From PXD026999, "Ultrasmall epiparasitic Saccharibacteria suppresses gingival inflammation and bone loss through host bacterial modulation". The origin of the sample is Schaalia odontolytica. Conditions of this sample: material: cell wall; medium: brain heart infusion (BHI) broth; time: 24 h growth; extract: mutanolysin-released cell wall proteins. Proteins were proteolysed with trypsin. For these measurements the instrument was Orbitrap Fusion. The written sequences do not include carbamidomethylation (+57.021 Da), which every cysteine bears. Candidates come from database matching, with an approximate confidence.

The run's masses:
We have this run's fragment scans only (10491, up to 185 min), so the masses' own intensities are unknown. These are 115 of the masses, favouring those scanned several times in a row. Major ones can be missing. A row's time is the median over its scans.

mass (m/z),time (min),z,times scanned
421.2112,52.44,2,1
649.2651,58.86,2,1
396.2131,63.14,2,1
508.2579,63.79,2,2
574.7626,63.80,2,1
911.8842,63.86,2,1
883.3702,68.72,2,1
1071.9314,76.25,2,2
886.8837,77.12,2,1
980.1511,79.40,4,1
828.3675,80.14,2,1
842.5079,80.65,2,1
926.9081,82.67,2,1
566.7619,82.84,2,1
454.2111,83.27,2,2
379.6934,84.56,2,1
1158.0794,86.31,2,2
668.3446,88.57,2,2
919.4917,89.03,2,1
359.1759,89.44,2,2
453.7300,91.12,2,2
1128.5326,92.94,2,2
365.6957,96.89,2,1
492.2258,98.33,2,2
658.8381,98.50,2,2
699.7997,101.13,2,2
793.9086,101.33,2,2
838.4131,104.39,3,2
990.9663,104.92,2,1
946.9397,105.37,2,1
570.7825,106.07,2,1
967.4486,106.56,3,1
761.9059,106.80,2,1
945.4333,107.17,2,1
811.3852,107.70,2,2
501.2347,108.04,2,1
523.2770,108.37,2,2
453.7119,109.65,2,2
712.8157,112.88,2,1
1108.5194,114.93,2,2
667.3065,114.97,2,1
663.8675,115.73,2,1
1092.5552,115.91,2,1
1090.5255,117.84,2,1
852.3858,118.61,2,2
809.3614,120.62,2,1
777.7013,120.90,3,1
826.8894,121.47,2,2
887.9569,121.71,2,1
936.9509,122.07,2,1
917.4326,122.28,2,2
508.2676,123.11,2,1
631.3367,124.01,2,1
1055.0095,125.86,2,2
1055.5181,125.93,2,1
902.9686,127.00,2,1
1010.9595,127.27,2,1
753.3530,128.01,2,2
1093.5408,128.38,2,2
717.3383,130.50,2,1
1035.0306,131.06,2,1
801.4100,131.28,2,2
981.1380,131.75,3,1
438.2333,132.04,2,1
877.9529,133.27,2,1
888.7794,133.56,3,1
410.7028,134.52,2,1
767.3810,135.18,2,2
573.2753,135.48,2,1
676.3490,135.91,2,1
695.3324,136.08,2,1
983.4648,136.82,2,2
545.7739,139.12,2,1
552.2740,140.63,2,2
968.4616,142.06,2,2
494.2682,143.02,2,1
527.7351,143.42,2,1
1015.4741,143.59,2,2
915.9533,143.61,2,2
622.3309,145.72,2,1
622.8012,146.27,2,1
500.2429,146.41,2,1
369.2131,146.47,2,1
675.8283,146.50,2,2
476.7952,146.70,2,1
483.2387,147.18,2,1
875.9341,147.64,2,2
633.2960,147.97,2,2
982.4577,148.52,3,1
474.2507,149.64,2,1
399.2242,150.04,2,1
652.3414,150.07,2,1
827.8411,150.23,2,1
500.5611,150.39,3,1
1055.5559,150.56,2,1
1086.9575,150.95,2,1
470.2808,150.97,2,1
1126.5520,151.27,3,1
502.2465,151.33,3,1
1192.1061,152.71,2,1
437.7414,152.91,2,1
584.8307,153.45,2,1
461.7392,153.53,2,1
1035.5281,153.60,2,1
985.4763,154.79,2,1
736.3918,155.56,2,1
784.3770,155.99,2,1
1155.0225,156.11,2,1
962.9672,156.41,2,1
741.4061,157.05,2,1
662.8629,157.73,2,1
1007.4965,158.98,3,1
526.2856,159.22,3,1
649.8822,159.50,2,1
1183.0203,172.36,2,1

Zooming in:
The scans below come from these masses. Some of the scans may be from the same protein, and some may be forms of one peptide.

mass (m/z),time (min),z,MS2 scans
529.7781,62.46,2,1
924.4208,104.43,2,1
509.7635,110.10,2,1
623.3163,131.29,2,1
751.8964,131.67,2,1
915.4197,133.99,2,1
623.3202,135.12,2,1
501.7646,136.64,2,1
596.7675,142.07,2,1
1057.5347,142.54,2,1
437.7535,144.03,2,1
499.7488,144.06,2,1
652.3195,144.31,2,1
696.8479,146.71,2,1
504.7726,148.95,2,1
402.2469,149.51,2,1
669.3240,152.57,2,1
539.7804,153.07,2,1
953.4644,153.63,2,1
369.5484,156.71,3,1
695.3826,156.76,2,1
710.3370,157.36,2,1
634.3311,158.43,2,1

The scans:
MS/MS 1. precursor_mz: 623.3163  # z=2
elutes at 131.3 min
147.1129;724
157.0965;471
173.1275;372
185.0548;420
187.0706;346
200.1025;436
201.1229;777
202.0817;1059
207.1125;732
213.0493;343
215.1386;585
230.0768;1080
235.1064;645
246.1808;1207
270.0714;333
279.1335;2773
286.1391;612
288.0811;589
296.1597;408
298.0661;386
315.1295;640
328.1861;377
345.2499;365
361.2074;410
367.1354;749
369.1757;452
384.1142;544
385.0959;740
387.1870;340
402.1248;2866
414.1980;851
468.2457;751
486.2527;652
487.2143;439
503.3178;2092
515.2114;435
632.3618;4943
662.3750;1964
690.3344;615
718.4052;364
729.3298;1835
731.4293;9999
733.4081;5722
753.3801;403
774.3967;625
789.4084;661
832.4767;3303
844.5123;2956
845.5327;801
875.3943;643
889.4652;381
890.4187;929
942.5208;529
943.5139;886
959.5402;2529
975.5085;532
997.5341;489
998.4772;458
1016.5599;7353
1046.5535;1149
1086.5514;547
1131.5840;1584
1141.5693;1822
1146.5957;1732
Assignment: NDGDIVEGTVVK
Confidence: 90%
Fragment assignments:
- 147.1129: y1
- 173.1275: int. TV-CO
- 187.0706: int. EG
- 201.1229: int. TV
- 202.0817: a2
- 213.0493: b2-NH3
- 230.0768: b2
- 246.1808: y2
- 270.0714: b3-NH3
- 286.1391: int. GDI
- 288.0811: int. DGD
- 328.1861: int. DIV
- 345.2499: y3
- 384.1142: b4-H2O
- 385.0959: b4-NH3
- 387.1870: int. VEGT
- 402.1248: b4
- 487.2143: a5
- 503.3178: y5
- 515.2114: b5
- 632.3618: y6
- 731.4293: y7
- 844.5123: y8
- 942.5208: y9-NH3
- 959.5402: y9
- 1016.5599: y10
- 1131.5840: y11

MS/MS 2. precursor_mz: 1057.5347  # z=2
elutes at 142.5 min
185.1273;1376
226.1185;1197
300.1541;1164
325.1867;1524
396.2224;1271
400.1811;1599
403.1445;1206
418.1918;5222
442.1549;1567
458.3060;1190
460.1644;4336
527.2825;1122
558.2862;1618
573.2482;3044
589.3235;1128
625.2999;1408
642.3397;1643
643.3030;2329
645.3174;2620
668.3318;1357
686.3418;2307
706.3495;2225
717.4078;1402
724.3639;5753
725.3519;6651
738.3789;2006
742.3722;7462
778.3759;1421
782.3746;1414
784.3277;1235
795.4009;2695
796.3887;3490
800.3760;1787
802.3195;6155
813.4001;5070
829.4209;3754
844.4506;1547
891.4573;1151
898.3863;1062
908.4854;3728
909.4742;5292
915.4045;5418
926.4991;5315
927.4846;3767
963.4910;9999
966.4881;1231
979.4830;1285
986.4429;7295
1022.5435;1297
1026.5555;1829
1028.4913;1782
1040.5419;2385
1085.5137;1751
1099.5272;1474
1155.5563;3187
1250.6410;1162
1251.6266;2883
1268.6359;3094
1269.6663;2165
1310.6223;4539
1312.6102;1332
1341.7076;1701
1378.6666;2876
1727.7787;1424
Assignment: TTNTPQVAINDIGSEADLIAA
Confidence: 90%
Fragment assignments:
- 185.1273: int. AI
- 226.1185: int. PQ
- 300.1541: int. ADL
- 325.1867: int. PQV
- 396.2224: int. PQVA
- 400.1811: b4-H2O
- 403.1445: int. SEAD
- 418.1918: b4
- 625.2999: b6-H2O
- 643.3030: b6
- 724.3639: b7-H2O
- 725.3519: b7-NH3
- 742.3722: b7
- 795.4009: b8-H2O
- 796.3887: b8-NH3
- 813.4001: b8
- 908.4854: b9-H2O
- 909.4742: b9-NH3
- 926.4991: b9
- 1022.5435: b10-H2O
- 1040.5419: b10
- 1155.5563: b11
- 1250.6410: b12-H2O
- 1251.6266: b12-NH3
- 1268.6359: b12
- 1727.7787: b17

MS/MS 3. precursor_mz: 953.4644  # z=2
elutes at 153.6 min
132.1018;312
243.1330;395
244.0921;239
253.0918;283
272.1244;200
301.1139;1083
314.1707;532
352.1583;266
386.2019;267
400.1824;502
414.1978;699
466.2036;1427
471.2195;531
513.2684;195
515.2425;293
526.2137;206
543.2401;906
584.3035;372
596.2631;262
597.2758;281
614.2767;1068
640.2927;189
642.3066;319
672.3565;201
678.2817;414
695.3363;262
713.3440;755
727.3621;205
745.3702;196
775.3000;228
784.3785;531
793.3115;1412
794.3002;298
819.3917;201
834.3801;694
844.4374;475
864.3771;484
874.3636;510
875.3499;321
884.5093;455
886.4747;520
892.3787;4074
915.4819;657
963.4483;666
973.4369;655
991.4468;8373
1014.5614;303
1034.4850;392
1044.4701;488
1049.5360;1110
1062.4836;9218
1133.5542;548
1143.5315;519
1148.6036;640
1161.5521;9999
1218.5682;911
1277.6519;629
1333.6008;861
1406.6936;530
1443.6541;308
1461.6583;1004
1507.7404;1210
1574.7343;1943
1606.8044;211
Assignment: HDVNPDDVVAVGDQIEAL
Confidence: 99%
Fragment assignments:
- 132.1018: y1
- 243.1330: int. IE
- 244.0921: int. DQ
- 253.0918: b2
- 272.1244: int. VGD
- 301.1139: int. GDQ
- 314.1707: y3-H2O
- 352.1583: b3
- 400.1824: int. VGDQ
- 414.1978: int. GDQI
- 466.2036: b4
- 678.2817: b6
- 727.3621: y7-H2O
- 745.3702: y7
- 775.3000: b7-H2O
- 793.3115: b7
- 844.4374: y8
- 874.3636: b8-H2O
- 875.3499: b8-NH3
- 892.3787: b8
- 915.4819: y9
- 963.4483: a9
- 973.4369: b9-H2O
- 991.4468: b9
- 1034.4850: a10
- 1044.4701: b10-H2O
- 1062.4836: b10
- 1133.5542: a11
- 1143.5315: b11-H2O
- 1161.5521: b11
- 1218.5682: b12
- 1333.6008: b13
- 1443.6541: b14-H2O
- 1461.6583: b14
- 1574.7343: b15

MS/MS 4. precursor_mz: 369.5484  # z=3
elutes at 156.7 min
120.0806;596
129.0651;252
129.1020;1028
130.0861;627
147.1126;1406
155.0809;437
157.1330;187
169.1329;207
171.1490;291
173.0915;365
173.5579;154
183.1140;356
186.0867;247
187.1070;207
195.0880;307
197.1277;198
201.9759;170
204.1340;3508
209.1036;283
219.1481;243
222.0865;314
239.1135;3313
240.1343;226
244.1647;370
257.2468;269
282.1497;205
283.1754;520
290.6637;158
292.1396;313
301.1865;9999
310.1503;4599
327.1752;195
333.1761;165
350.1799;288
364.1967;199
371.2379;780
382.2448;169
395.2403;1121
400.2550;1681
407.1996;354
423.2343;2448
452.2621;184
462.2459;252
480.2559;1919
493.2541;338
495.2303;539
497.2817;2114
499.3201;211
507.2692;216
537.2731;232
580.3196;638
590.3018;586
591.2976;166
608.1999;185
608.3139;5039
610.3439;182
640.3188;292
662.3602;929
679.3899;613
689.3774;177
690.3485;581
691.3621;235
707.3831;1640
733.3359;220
Assignment: THAIGQVVPGK
Confidence: 99%
Fragment assignments:
- 129.1020: y1-H2O
- 130.0861: y1-NH3
- 147.1126: y1
- 155.0809: int. PG
- 169.1329: int. VP-CO
- 186.0867: int. GQ
- 187.1070: y2-NH3
- 197.1277: int. VP
- 204.1340: y2
- 209.1036: int. HA
- 239.1135: b2
- 283.1754: y3-H2O
- 292.1396: b3-H2O
- 301.1865: y3
- 310.1503: b3
- 382.2448: y4-H2O
- 395.2403: a4
- 400.2550: y4
- 423.2343: b4
- 452.2621: a5
- 462.2459: b5-H2O
- 480.2559: b5
- 499.3201: y5
- 580.3196: a6
- 590.3018: b6-H2O
- 608.3139: b6
- 679.3899: a7
- 689.3774: b7-H2O
- 707.3831: b7

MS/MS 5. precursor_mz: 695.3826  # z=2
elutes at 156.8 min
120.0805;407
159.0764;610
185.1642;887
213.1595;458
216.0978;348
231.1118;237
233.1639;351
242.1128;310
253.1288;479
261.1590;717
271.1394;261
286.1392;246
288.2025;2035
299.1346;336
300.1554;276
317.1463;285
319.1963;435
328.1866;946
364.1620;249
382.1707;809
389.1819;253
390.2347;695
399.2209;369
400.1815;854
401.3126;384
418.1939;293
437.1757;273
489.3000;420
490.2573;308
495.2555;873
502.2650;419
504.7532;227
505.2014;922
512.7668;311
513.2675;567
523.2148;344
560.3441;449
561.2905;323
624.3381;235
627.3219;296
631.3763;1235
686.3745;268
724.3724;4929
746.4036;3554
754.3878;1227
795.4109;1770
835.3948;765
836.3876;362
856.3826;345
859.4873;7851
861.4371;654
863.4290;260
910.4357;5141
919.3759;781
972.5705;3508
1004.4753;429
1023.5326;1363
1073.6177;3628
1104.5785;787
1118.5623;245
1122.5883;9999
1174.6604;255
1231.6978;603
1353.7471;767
Assignment: SAGTTILDAAVATAK
Confidence: 99%
Fragment assignments:
- 159.0764: b2
- 216.0978: b3
- 299.1346: b4-H2O
- 300.1554: int. LDA
- 317.1463: b4
- 319.1963: y3
- 390.2347: y4
- 400.1815: b5-H2O
- 418.1939: b5
- 489.3000: y5
- 513.2675: b6-H2O
- 560.3441: y6
- 631.3763: y7
- 686.3745: precursor-H2O(2+)
- 746.4036: y8
- 859.4873: y9
- 972.5705: y10
- 1073.6177: y11
- 1174.6604: y12
- 1231.6978: y13

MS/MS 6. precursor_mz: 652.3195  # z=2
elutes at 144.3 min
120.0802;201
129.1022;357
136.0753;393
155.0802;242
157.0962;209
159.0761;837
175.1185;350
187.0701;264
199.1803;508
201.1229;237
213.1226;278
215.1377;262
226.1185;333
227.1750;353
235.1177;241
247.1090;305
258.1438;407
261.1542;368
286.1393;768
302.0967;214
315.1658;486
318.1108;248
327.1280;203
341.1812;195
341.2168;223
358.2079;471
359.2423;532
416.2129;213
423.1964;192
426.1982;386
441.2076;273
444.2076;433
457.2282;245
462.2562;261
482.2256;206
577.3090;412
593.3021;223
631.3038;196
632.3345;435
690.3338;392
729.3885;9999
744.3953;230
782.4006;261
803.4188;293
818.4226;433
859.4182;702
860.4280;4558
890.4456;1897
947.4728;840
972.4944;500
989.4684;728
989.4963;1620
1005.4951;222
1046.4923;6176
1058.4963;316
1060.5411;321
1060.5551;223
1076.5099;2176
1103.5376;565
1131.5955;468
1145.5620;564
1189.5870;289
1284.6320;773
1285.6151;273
Assignment: SAVGEMPSADALR
Confidence: 99%
Fragment assignments:
- 129.1022: int. VG-CO
- 157.0962: int. VG
- 159.0761: b2
- 175.1185: y1
- 187.0701: int. GE
- 258.1438: b3
- 286.1393: int. VGE
- 315.1658: b4
- 318.1108: int. GEM
- 359.2423: y3
- 416.2129: a5
- 426.1982: b5-H2O
- 444.2076: b5
- 632.3345: y6
- 729.3885: y7
- 860.4280: y8
- 989.4684: y9
- 1046.4923: y10
- 1145.5620: y11

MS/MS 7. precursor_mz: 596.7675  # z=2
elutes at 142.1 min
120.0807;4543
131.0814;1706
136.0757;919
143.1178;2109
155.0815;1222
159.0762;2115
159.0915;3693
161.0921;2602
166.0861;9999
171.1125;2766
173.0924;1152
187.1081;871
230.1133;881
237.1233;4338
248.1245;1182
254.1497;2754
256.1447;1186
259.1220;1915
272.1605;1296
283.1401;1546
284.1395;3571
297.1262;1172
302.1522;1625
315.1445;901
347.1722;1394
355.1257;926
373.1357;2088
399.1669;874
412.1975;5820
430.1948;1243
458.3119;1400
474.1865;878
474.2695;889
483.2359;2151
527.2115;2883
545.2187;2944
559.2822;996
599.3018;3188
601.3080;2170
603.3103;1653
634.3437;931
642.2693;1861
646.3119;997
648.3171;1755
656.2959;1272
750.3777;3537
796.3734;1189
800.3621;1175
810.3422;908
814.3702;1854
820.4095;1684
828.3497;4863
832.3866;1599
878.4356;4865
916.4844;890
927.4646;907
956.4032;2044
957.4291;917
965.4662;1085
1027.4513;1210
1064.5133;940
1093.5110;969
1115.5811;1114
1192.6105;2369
Assignment: ATQEDPWQAF
Confidence: 99%
Fragment assignments:
- 120.0807: immonium F
- 155.0815: b2-H2O
- 159.0915: immonium W
- 166.0861: y1
- 173.0924: b2
- 237.1233: y2
- 283.1401: b3-H2O
- 347.1722: y3-H2O
- 355.1257: int. QED-H2O
- 373.1357: int. QED
- 399.1669: int. DPW
- 412.1975: int. PWQ
- 430.1948: b4
- 474.1865: int. TQED
- 483.2359: int. PWQA
- 527.2115: b5-H2O
- 545.2187: b5
- 642.2693: b6
- 648.3171: y5
- 800.3621: a7
- 810.3422: b7-H2O
- 828.3497: b7
- 956.4032: b8
- 1027.4513: b9

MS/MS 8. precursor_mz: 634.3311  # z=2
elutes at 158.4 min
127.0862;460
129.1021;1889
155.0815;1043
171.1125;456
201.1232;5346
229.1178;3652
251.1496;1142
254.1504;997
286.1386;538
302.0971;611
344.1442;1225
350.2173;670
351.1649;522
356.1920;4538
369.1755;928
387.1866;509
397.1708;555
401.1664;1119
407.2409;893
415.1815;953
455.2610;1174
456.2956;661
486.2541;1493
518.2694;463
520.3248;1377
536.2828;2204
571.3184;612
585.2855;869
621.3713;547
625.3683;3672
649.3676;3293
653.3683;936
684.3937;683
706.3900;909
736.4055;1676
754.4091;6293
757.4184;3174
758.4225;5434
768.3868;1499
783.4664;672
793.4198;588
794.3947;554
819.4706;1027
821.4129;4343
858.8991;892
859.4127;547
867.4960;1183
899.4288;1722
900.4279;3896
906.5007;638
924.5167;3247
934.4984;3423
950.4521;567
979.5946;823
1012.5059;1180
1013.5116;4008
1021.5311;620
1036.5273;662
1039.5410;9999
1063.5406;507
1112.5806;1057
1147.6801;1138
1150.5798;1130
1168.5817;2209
Assignment: VEDGIEGLVHIS
Confidence: 99%
Fragment assignments:
- 171.1125: int. GI
- 201.1232: a2
- 229.1178: b2
- 251.1496: int. HI
- 286.1386: int. DGI
- 302.0971: int. EDG
- 344.1442: b3
- 350.2173: int. LVH
- 356.1920: y3
- 401.1664: b4
- 407.2409: int. GLVH
- 415.1815: int. EDGI
- 455.2610: y4
- 625.3683: y6
- 736.4055: y7-H2O
- 754.4091: y7
- 867.4960: y8
- 906.5007: y9-H2O
- 924.5167: y9
- 1021.5311: y10-H2O
- 1039.5410: y10
- 1150.5798: y11-H2O
- 1168.5817: y11

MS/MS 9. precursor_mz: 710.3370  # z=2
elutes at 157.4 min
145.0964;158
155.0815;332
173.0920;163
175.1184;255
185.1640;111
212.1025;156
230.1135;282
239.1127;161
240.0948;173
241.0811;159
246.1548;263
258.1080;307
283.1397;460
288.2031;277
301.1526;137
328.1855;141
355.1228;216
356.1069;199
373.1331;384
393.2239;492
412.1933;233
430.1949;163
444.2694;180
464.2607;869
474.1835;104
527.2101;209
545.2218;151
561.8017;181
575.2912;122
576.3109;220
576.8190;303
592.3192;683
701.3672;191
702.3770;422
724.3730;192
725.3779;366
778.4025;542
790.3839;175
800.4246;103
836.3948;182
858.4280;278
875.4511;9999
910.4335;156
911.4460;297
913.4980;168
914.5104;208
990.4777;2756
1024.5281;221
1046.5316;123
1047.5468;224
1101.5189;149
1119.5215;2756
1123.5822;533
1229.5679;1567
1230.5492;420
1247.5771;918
Relative to scan 7, the neutral mass is about 227.14 Da heavier. Shared peaks include that scan's b2, b4 and b5. Shifted by that mass: scan 7's y1 to 393.2239 (y3 here), y2 to 464.2607 (y4 here), y5 to 875.4511 (y7 here).
Assignment: ATQEDPWQAFAR
Confidence: 99%
Fragment assignments:
- 145.0964: a2
- 155.0815: b2-H2O
- 173.0920: b2
- 175.1184: y1
- 212.1025: int. TQ-H2O
- 230.1135: int. TQ
- 246.1548: y2
- 258.1080: int. QE
- 283.1397: b3-H2O
- 301.1526: b3
- 355.1228: int. QED-H2O
- 373.1331: int. QED
- 393.2239: y3
- 430.1949: b4
- 464.2607: y4
- 474.1835: int. TQED
- 527.2101: b5-H2O
- 545.2218: b5
- 575.2912: y5-NH3
- 592.3192: y5
- 778.4025: y6
- 858.4280: y7-NH3
- 875.4511: y7
- 990.4777: y8
- 1101.5189: y9-H2O
- 1119.5215: y9
- 1229.5679: y10-H2O
- 1230.5492: y10-NH3
- 1247.5771: y10

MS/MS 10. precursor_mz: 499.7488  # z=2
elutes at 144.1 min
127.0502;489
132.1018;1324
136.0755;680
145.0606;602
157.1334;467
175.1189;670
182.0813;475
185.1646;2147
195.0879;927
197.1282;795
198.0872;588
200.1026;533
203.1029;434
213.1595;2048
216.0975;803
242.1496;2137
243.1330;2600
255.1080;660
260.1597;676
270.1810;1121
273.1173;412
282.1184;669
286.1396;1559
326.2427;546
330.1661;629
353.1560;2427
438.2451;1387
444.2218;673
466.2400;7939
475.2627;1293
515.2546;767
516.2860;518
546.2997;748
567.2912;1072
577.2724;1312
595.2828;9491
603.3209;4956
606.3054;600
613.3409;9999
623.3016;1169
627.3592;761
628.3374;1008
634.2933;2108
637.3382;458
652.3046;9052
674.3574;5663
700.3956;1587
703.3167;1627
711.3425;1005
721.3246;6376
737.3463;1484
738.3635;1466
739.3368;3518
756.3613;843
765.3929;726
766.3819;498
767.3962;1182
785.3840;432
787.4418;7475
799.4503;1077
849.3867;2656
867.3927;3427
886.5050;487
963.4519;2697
Assignment: HGSALEGSQL
Confidence: 99%
Fragment assignments:
- 127.0502: int. GS-H2O
- 132.1018: y1
- 145.0606: int. GS
- 195.0879: b2
- 198.0872: int. SQ-H2O
- 216.0975: int. SQ
- 242.1496: y2-H2O
- 243.1330: y2-NH3
- 255.1080: int. GSQ-H2O
- 260.1597: y2
- 273.1173: int. GSQ
- 282.1184: b3
- 330.1661: y3-NH3
- 353.1560: b4
- 438.2451: a5
- 466.2400: b5
- 567.2912: a6
- 577.2724: b6-H2O
- 595.2828: b6
- 634.2933: b7-H2O
- 652.3046: b7
- 711.3425: a8
- 721.3246: b8-H2O
- 739.3368: b8
- 849.3867: b9-H2O
- 867.3927: b9

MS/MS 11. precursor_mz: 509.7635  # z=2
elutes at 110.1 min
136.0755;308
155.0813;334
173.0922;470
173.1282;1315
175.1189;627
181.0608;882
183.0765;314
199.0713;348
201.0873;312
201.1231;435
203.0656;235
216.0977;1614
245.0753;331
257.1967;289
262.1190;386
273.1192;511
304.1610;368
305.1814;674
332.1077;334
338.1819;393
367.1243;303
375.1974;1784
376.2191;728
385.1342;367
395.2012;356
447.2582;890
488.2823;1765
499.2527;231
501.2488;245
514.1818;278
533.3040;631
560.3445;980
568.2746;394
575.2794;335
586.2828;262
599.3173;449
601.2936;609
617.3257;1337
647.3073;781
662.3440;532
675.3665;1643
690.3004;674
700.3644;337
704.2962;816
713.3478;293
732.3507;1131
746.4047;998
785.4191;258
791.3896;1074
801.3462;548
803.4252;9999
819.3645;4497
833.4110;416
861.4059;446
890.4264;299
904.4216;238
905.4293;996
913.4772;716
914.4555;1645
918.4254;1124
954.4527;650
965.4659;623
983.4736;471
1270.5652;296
Assignment: SQGADLAASAK
Confidence: 99%
Fragment assignments:
- 199.0713: b2-NH3
- 201.1231: y2-NH3
- 216.0977: b2
- 273.1192: b3
- 305.1814: y3
- 376.2191: y4
- 447.2582: y5
- 501.2488: precursor-NH3(2+)
- 560.3445: y6
- 675.3665: y7
- 746.4047: y8
- 785.4191: y9-H2O
- 803.4252: y9
- 913.4772: y10-H2O
- 914.4555: y10-NH3

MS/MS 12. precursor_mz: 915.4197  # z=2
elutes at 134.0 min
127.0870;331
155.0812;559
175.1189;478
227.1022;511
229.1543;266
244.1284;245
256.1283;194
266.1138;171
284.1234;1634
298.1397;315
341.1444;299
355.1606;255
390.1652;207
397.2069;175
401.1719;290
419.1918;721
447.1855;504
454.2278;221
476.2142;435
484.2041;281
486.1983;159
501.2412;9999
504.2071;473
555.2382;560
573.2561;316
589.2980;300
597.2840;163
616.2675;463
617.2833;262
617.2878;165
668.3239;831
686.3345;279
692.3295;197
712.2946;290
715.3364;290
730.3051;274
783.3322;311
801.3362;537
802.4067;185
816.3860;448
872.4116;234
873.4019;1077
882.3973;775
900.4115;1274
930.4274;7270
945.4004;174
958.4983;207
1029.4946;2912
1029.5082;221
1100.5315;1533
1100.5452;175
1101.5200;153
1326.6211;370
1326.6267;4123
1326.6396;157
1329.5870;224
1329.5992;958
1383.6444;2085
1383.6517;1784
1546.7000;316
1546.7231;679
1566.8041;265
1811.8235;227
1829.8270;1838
Assignment: GPEYGPEAVGGTVDPGGDR
Confidence: 99%
Fragment assignments:
- 127.0870: a2
- 155.0812: b2
- 175.1189: y1
- 227.1022: int. PE
- 256.1283: a3
- 266.1138: b3-H2O
- 284.1234: b3
- 298.1397: int. PEA
- 355.1606: int. GPEA
- 390.1652: int. PEY
- 397.2069: int. PEAV
- 419.1918: a4
- 447.1855: b4
- 454.2278: int. PEAVG
- 476.2142: a5
- 486.1983: b5-H2O
- 501.2412: y5
- 504.2071: b5
- 616.2675: y6
- 692.3295: y15(2+)
- 712.2946: b7-H2O
- 715.3364: y7
- 730.3051: b7
- 783.3322: b8-H2O
- 801.3362: b8
- 816.3860: y8
- 872.4116: a9
- 873.4019: y9
- 882.3973: b9-H2O
- 900.4115: b9
- 930.4274: y10
- 1029.4946: y11
- 1100.5315: y12
- 1326.6267: y14
- 1329.5992: b14
- 1383.6517: y15
- 1546.7231: y16
- 1829.8270: precursor

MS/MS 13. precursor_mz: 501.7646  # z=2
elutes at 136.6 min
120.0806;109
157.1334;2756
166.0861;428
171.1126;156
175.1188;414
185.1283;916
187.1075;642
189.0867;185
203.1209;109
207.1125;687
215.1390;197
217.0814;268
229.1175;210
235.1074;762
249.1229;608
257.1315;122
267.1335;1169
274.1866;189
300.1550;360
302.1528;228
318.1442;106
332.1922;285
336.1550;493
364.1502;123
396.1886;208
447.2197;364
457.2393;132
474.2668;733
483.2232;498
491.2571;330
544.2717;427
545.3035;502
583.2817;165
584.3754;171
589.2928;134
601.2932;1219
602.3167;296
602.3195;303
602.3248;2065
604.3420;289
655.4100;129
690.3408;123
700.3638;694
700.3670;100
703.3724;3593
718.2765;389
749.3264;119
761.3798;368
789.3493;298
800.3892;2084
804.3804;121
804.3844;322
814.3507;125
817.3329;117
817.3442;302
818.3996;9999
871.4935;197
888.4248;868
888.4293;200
Assignment: AIDTGAGLER
Confidence: 99%
Fragment assignments:
- 157.1334: a2
- 171.1126: int. GL
- 175.1188: y1
- 185.1283: b2
- 189.0867: int. DT-CO
- 217.0814: int. DT
- 229.1175: int. ID
- 300.1550: b3
- 457.2393: y4-NH3
- 474.2668: y4
- 545.3035: y5
- 602.3248: y6
- 703.3724: y7
- 800.3892: y8-H2O
- 818.3996: y8

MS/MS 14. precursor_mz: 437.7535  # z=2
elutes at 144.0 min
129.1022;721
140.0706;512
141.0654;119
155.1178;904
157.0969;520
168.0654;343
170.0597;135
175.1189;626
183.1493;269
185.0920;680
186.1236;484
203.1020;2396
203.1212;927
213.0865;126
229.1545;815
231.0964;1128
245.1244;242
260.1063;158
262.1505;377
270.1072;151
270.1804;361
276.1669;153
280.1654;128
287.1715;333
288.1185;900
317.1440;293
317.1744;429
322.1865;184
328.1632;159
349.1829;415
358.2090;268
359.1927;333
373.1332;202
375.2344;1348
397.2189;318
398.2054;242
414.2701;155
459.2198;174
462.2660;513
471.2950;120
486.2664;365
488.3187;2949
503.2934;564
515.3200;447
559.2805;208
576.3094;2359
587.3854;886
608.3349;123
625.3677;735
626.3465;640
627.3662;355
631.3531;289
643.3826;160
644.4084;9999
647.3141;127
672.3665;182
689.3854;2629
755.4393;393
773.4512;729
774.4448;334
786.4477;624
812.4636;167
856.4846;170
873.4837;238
Assignment: TEGVILSR
Confidence: 99%
Fragment assignments:
- 129.1022: int. GV-CO
- 157.0969: int. GV
- 175.1189: y1
- 203.1020: a2
- 213.0865: b2-H2O
- 231.0964: b2
- 245.1244: y2-NH3
- 262.1505: y2
- 270.1072: b3-H2O
- 270.1804: int. GVI
- 288.1185: b3
- 358.2090: y3-NH3
- 375.2344: y3
- 471.2950: y4-NH3
- 488.3187: y4
- 587.3854: y5
- 644.4084: y6
- 755.4393: y7-H2O
- 773.4512: y7

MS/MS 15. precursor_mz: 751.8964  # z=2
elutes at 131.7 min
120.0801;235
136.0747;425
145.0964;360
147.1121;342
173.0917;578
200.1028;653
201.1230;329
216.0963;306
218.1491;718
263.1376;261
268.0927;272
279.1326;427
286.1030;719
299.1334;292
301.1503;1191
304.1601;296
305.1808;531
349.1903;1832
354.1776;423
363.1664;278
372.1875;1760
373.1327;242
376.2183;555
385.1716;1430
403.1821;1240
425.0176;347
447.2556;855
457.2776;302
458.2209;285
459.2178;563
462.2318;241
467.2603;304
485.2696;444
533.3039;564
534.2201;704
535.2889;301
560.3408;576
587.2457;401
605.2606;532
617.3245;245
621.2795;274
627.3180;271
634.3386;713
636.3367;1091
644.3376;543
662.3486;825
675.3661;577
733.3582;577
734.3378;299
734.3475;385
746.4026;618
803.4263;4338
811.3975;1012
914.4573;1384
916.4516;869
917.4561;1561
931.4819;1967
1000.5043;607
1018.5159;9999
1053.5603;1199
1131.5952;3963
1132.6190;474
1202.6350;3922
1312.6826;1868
Relative to scan 11, this peptide measures about 484.27 Da heavier. The peaks in common include that scan's y3, y4, y5, y6, y7, y8 and y9.
Assignment: TAQALSQGADLAASAK
Confidence: 99%
Fragment assignments:
- 145.0964: a2
- 147.1121: y1
- 173.0917: b2
- 200.1028: int. AQ
- 201.1230: y2-NH3
- 216.0963: int. SQ
- 218.1491: y2
- 301.1503: b3
- 305.1808: y3
- 354.1776: b4-H2O
- 372.1875: b4
- 376.2183: y4
- 447.2556: y5
- 457.2776: a5
- 467.2603: b5-H2O
- 485.2696: b5
- 560.3408: y6
- 675.3661: y7
- 746.4026: y8
- 803.4263: y9
- 811.3975: b9-NH3
- 914.4573: y10-NH3
- 931.4819: y10
- 1000.5043: y11-H2O
- 1018.5159: y11
- 1131.5952: y12
- 1202.6350: y13
- 1312.6826: y14-H2O

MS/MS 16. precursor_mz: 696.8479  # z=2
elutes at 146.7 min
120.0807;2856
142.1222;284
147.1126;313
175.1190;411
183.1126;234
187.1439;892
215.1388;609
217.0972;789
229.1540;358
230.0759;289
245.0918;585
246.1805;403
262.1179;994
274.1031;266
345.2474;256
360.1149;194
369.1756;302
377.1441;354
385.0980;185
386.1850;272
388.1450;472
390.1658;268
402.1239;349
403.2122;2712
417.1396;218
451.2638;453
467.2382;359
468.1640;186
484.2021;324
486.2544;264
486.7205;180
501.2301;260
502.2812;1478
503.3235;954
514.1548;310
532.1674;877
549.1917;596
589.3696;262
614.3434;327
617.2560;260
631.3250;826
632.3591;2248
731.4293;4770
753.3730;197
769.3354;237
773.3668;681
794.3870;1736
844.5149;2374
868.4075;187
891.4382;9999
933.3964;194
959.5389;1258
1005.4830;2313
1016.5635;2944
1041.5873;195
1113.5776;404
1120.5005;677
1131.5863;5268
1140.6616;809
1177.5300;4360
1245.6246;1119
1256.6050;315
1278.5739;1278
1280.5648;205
Relative to scan 1, the neutral mass is about 147.06 Da heavier. Shared peaks include scan 1's y2, y3, y6, y7, y8, y9, y10 and y11. Moved by the same mass: that scan's b2 to 377.1441 (b3 here), b4 to 549.1917 (b5 here).
Assignment: FNDGDIVEGTVVK
Confidence: 90%
Fragment assignments:
- 120.0807: immonium F
- 147.1126: y1
- 229.1540: y2-NH3
- 230.0759: int. ND
- 245.0918: b2-NH3
- 246.1805: y2
- 262.1179: b2
- 345.2474: y3
- 360.1149: b3-NH3
- 377.1441: b3
- 402.1239: int. NDGD
- 417.1396: b4-NH3
- 532.1674: b5-NH3
- 549.1917: b5
- 614.3434: y6-H2O
- 632.3591: y6
- 731.4293: y7
- 844.5149: y8
- 959.5389: y9
- 1016.5635: y10
- 1113.5776: y11-H2O
- 1131.5863: y11
- 1245.6246: y12

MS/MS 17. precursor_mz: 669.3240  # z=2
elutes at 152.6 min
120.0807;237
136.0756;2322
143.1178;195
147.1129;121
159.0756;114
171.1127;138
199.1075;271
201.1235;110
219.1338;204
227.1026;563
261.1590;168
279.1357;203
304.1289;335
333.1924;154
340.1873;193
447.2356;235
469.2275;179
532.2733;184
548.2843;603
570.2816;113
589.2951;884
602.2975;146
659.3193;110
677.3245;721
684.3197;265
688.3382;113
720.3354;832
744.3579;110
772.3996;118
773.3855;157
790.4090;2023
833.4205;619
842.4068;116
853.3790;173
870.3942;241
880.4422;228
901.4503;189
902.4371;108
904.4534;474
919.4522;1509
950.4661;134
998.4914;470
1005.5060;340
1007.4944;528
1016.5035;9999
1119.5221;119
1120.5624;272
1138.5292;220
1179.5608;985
Assignment: ASYPELETNWK
Confidence: 99%
Fragment assignments:
- 136.0756: immonium Y
- 147.1129: y1
- 159.0756: b2
- 199.1075: int. PE-CO
- 227.1026: int. PE
- 304.1289: b3-H2O
- 333.1924: y2
- 340.1873: int. PEL
- 447.2356: y3
- 469.2275: int. PELE
- 548.2843: y4
- 659.3193: y5-H2O
- 677.3245: y5
- 684.3197: int. PELETN
- 772.3996: y6-H2O
- 773.3855: y6-NH3
- 790.4090: y6
- 919.4522: y7
- 998.4914: y8-H2O
- 1016.5035: y8
- 1179.5608: y9

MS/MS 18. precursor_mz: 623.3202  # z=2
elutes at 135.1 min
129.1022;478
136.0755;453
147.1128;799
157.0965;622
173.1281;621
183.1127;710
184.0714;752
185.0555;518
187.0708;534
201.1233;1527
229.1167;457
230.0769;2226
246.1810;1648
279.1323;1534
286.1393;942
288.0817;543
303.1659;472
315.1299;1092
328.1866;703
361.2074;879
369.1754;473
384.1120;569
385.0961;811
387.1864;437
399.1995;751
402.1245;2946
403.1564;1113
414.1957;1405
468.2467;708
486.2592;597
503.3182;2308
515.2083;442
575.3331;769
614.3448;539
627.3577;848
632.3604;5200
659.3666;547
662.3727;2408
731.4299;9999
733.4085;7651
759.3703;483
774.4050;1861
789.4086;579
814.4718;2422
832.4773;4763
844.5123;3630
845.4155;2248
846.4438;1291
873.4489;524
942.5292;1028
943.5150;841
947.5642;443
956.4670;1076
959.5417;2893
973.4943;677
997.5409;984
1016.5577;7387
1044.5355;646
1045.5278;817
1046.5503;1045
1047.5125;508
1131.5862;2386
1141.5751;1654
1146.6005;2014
The same precursor as scan 1, but 4 min later. The peaks in common include that scan's y2, y5, y6, y7, y8, y9, y10 and y11.
Assignment: NDGDIVEGTVVK
Confidence: 99%
Fragment assignments:
- 129.1022: y1-H2O
- 147.1128: y1
- 173.1281: int. TV-CO
- 183.1127: int. TV-H2O
- 187.0708: int. EG
- 201.1233: int. TV
- 229.1167: int. DI
- 230.0769: b2
- 246.1810: y2
- 286.1393: int. GDI
- 288.0817: int. DGD
- 328.1866: int. DIV
- 384.1120: b4-H2O
- 385.0961: b4-NH3
- 387.1864: int. VEGT
- 402.1245: b4
- 503.3182: y5
- 515.2083: b5
- 614.3448: y6-H2O
- 632.3604: y6
- 731.4299: y7
- 844.5123: y8
- 959.5417: y9
- 1016.5577: y10
- 1131.5862: y11

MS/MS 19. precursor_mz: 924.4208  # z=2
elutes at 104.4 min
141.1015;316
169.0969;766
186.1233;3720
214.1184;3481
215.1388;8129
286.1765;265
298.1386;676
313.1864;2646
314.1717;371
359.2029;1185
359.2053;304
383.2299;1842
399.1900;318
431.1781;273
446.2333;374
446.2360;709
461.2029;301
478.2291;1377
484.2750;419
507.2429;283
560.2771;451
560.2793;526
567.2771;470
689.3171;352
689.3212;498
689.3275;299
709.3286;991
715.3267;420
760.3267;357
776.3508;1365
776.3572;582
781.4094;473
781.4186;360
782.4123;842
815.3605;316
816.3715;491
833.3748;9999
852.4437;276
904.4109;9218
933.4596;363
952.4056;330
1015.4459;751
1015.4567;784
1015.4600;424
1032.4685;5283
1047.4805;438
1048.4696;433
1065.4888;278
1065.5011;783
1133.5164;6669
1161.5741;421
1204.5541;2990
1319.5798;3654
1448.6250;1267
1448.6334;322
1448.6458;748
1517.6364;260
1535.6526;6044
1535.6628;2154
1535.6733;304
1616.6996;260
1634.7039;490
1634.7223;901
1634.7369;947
Assignment: NVVSEDATQAGSENSPSR
Confidence: 99%
Fragment assignments:
- 186.1233: a2
- 214.1184: b2
- 286.1765: int. VVS
- 313.1864: b3
- 359.2029: y3
- 431.1781: int. VSED
- 446.2360: y4
- 560.2793: y5
- 689.3212: y6
- 715.3267: b7
- 776.3508: y7
- 815.3605: y8-H2O
- 816.3715: b8
- 833.3748: y8
- 904.4109: y9
- 1015.4459: y10-NH3
- 1015.4600: b10
- 1032.4685: y10
- 1133.5164: y11
- 1204.5541: y12
- 1319.5798: y13
- 1448.6250: y14
- 1517.6364: y15-H2O
- 1535.6526: y15
- 1616.6996: y16-H2O
- 1634.7223: y16

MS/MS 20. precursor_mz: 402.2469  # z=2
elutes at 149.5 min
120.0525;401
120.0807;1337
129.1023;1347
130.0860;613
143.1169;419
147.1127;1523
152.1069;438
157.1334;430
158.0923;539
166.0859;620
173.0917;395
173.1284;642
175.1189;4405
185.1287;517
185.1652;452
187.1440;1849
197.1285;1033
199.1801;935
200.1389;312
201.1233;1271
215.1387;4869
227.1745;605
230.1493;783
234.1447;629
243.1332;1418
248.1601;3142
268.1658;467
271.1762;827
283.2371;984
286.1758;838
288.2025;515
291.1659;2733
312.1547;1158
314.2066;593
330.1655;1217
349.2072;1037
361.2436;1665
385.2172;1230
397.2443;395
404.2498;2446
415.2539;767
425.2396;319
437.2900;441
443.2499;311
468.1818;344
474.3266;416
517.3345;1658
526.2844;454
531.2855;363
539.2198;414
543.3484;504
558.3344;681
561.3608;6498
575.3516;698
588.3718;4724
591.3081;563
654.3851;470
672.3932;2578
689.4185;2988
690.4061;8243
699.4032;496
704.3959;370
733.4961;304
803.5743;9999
Assignment: IESLLTK
Confidence: 99%
Fragment assignments:
- 129.1023: y1-H2O
- 130.0860: y1-NH3
- 147.1127: y1
- 215.1387: a2
- 230.1493: y2-H2O
- 243.1332: b2
- 248.1601: y2
- 312.1547: b3-H2O
- 314.2066: int. SLL
- 330.1655: b3
- 361.2436: y3
- 415.2539: a4
- 425.2396: b4-H2O
- 443.2499: b4
- 474.3266: y4
- 543.3484: y5-H2O
- 561.3608: y5
- 672.3932: y6-H2O
- 690.4061: y6

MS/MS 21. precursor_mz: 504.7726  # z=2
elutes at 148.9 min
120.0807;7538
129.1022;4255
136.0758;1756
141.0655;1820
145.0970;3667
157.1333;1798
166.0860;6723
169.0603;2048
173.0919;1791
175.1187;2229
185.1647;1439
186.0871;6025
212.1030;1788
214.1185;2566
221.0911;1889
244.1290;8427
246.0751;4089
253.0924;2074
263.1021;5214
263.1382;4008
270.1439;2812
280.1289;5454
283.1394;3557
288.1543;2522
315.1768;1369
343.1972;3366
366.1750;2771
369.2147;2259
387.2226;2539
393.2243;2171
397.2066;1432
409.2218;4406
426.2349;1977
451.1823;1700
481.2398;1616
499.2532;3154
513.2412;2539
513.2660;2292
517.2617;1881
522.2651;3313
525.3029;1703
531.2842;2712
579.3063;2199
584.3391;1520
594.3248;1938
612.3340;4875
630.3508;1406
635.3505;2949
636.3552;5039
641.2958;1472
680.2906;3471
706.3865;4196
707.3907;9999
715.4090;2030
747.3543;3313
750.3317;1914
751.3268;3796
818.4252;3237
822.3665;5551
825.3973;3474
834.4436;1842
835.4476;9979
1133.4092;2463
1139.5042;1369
Assignment: SGVVSSIVNF
Confidence: 99%
Fragment assignments:
- 120.0807: immonium F
- 166.0860: y1
- 244.1290: b3
- 263.1021: y2-NH3
- 270.1439: int. SSI-H2O
- 280.1289: y2
- 288.1543: int. SSI
- 343.1972: b4
- 387.2226: int. VSSI
- 499.2532: b6-H2O
- 517.2617: b6
- 612.3340: b7-H2O
- 630.3508: b7

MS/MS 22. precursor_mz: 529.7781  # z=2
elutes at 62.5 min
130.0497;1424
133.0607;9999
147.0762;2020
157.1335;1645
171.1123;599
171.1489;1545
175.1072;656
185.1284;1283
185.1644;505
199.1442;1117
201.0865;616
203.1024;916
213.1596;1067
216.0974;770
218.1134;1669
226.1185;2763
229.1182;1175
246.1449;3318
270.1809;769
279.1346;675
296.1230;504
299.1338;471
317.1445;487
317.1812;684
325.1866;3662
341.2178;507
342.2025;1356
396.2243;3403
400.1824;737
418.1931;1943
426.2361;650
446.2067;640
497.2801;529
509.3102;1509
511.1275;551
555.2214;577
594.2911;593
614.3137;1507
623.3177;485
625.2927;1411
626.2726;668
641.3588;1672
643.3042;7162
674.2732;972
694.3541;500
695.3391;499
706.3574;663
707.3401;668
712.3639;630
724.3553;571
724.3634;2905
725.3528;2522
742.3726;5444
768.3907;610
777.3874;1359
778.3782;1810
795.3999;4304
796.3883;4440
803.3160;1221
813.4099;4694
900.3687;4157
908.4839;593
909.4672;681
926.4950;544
Against scan 2, this peptide measures about 1055.51 Da lighter. Shared peaks include that scan's b4, b6, b7, b8 and b9.
Assignment: TTNTPQVAIN
Confidence: 99%
Fragment assignments:
- 133.0607: y1
- 157.1335: int. AI-CO
- 171.1123: int. VA
- 175.1072: a2
- 185.1284: int. AI
- 203.1024: b2
- 216.0974: int. TN
- 226.1185: int. PQ
- 229.1182: y2-NH3
- 246.1449: y2
- 299.1338: b3-H2O
- 317.1445: b3
- 317.1812: y3
- 325.1866: int. PQV
- 396.2243: int. PQVA
- 400.1824: b4-H2O
- 418.1931: b4
- 426.2361: int. TPQV
- 509.3102: int. PQVAI
- 625.2927: b6-H2O
- 626.2726: b6-NH3
- 641.3588: y6
- 643.3042: b6
- 724.3634: b7-H2O
- 725.3528: b7-NH3
- 742.3726: b7
- 795.3999: b8-H2O
- 796.3883: b8-NH3
- 813.4099: b8
- 908.4839: b9-H2O
- 909.4672: b9-NH3
- 926.4950: b9

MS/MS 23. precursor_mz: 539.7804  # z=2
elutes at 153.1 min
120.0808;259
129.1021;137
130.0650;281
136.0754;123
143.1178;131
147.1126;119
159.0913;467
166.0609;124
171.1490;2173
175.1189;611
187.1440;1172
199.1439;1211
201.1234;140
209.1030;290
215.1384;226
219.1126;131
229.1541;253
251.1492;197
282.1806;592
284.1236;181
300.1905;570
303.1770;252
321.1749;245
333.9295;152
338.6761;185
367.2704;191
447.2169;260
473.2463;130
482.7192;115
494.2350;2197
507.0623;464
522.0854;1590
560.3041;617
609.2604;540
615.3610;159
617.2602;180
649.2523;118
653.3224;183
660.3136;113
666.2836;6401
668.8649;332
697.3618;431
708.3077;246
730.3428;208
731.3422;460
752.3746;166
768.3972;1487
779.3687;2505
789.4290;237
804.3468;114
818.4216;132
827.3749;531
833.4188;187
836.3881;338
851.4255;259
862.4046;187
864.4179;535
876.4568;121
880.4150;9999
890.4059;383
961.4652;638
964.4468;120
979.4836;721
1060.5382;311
Assignment: VVTIGDGFDR
Confidence: 99%
Fragment assignments:
- 120.0808: immonium F
- 171.1490: a2
- 175.1189: y1
- 187.1440: int. TI-CO
- 199.1439: b2
- 201.1234: int. VT
- 215.1384: int. TI
- 282.1806: b3-H2O
- 300.1905: b3
- 494.2350: y4
- 609.2604: y5
- 649.2523: y6-NH3
- 666.2836: y6
- 779.3687: y7
- 862.4046: y8-H2O
- 880.4150: y8
- 961.4652: y9-H2O
- 979.4836: y9

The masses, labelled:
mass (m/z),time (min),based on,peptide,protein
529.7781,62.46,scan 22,TTNTPQVAIN,rpsA
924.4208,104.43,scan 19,NVVSEDATQAGSENSPSR,alaS
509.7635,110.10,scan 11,SQGADLAASAK,alaS
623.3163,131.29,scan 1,NDGDIVEGTVVK,rpsA
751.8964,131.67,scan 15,TAQALSQGADLAASAK,alaS
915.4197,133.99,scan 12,GPEYGPEAVGGTVDPGGDR,alaS
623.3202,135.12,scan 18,NDGDIVEGTVVK,rpsA
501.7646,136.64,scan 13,AIDTGAGLER,alaS
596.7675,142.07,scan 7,ATQEDPWQAF,rpsA
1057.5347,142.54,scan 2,TTNTPQVAINDIGSEADLIAA,rpsA
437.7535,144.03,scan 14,TEGVILSR,rpsA
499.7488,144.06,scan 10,HGSALEGSQL,alaS
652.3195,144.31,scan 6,SAVGEMPSADALR,alaS
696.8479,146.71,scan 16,FNDGDIVEGTVVK,rpsA
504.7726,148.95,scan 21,SGVVSSIVNF,rpsA
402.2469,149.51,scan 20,IESLLTK,alaS
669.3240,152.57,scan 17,ASYPELETNWK,alaS
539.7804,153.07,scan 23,VVTIGDGFDR,alaS
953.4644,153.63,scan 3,HDVNPDDVVAVGDQIEAL,rpsA
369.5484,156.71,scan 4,THAIGQVVPGK,rpsA
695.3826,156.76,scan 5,SAGTTILDAAVATAK,alaS
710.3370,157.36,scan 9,ATQEDPWQAFAR,rpsA
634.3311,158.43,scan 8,VEDGIEGLVHIS,rpsA

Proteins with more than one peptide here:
- Scans 1, 2, 3, 4, 7, 8, 9, 14, 16, 18, 21 and 22: 11 peptides of Small ribosomal subunit protein bS1 (rpsA, A0A0V8RR48). These scans cover residues 2-22, 30-42, 56-63, 69-86, 210-219, 275-297 and 310-321 of its 478 residues.
- Scans 5, 6, 10, 11, 12, 13, 15, 17, 19, 20 and 23: 11 peptides of Alanine--tRNA ligase (alaS, A0A0V8RQR6). These scans cover residues 179-197, 229-238, 352-362, 380-394, 598-615, 622-631, 677-686, 755-761, 774-789 and 799-811 of its 902 residues.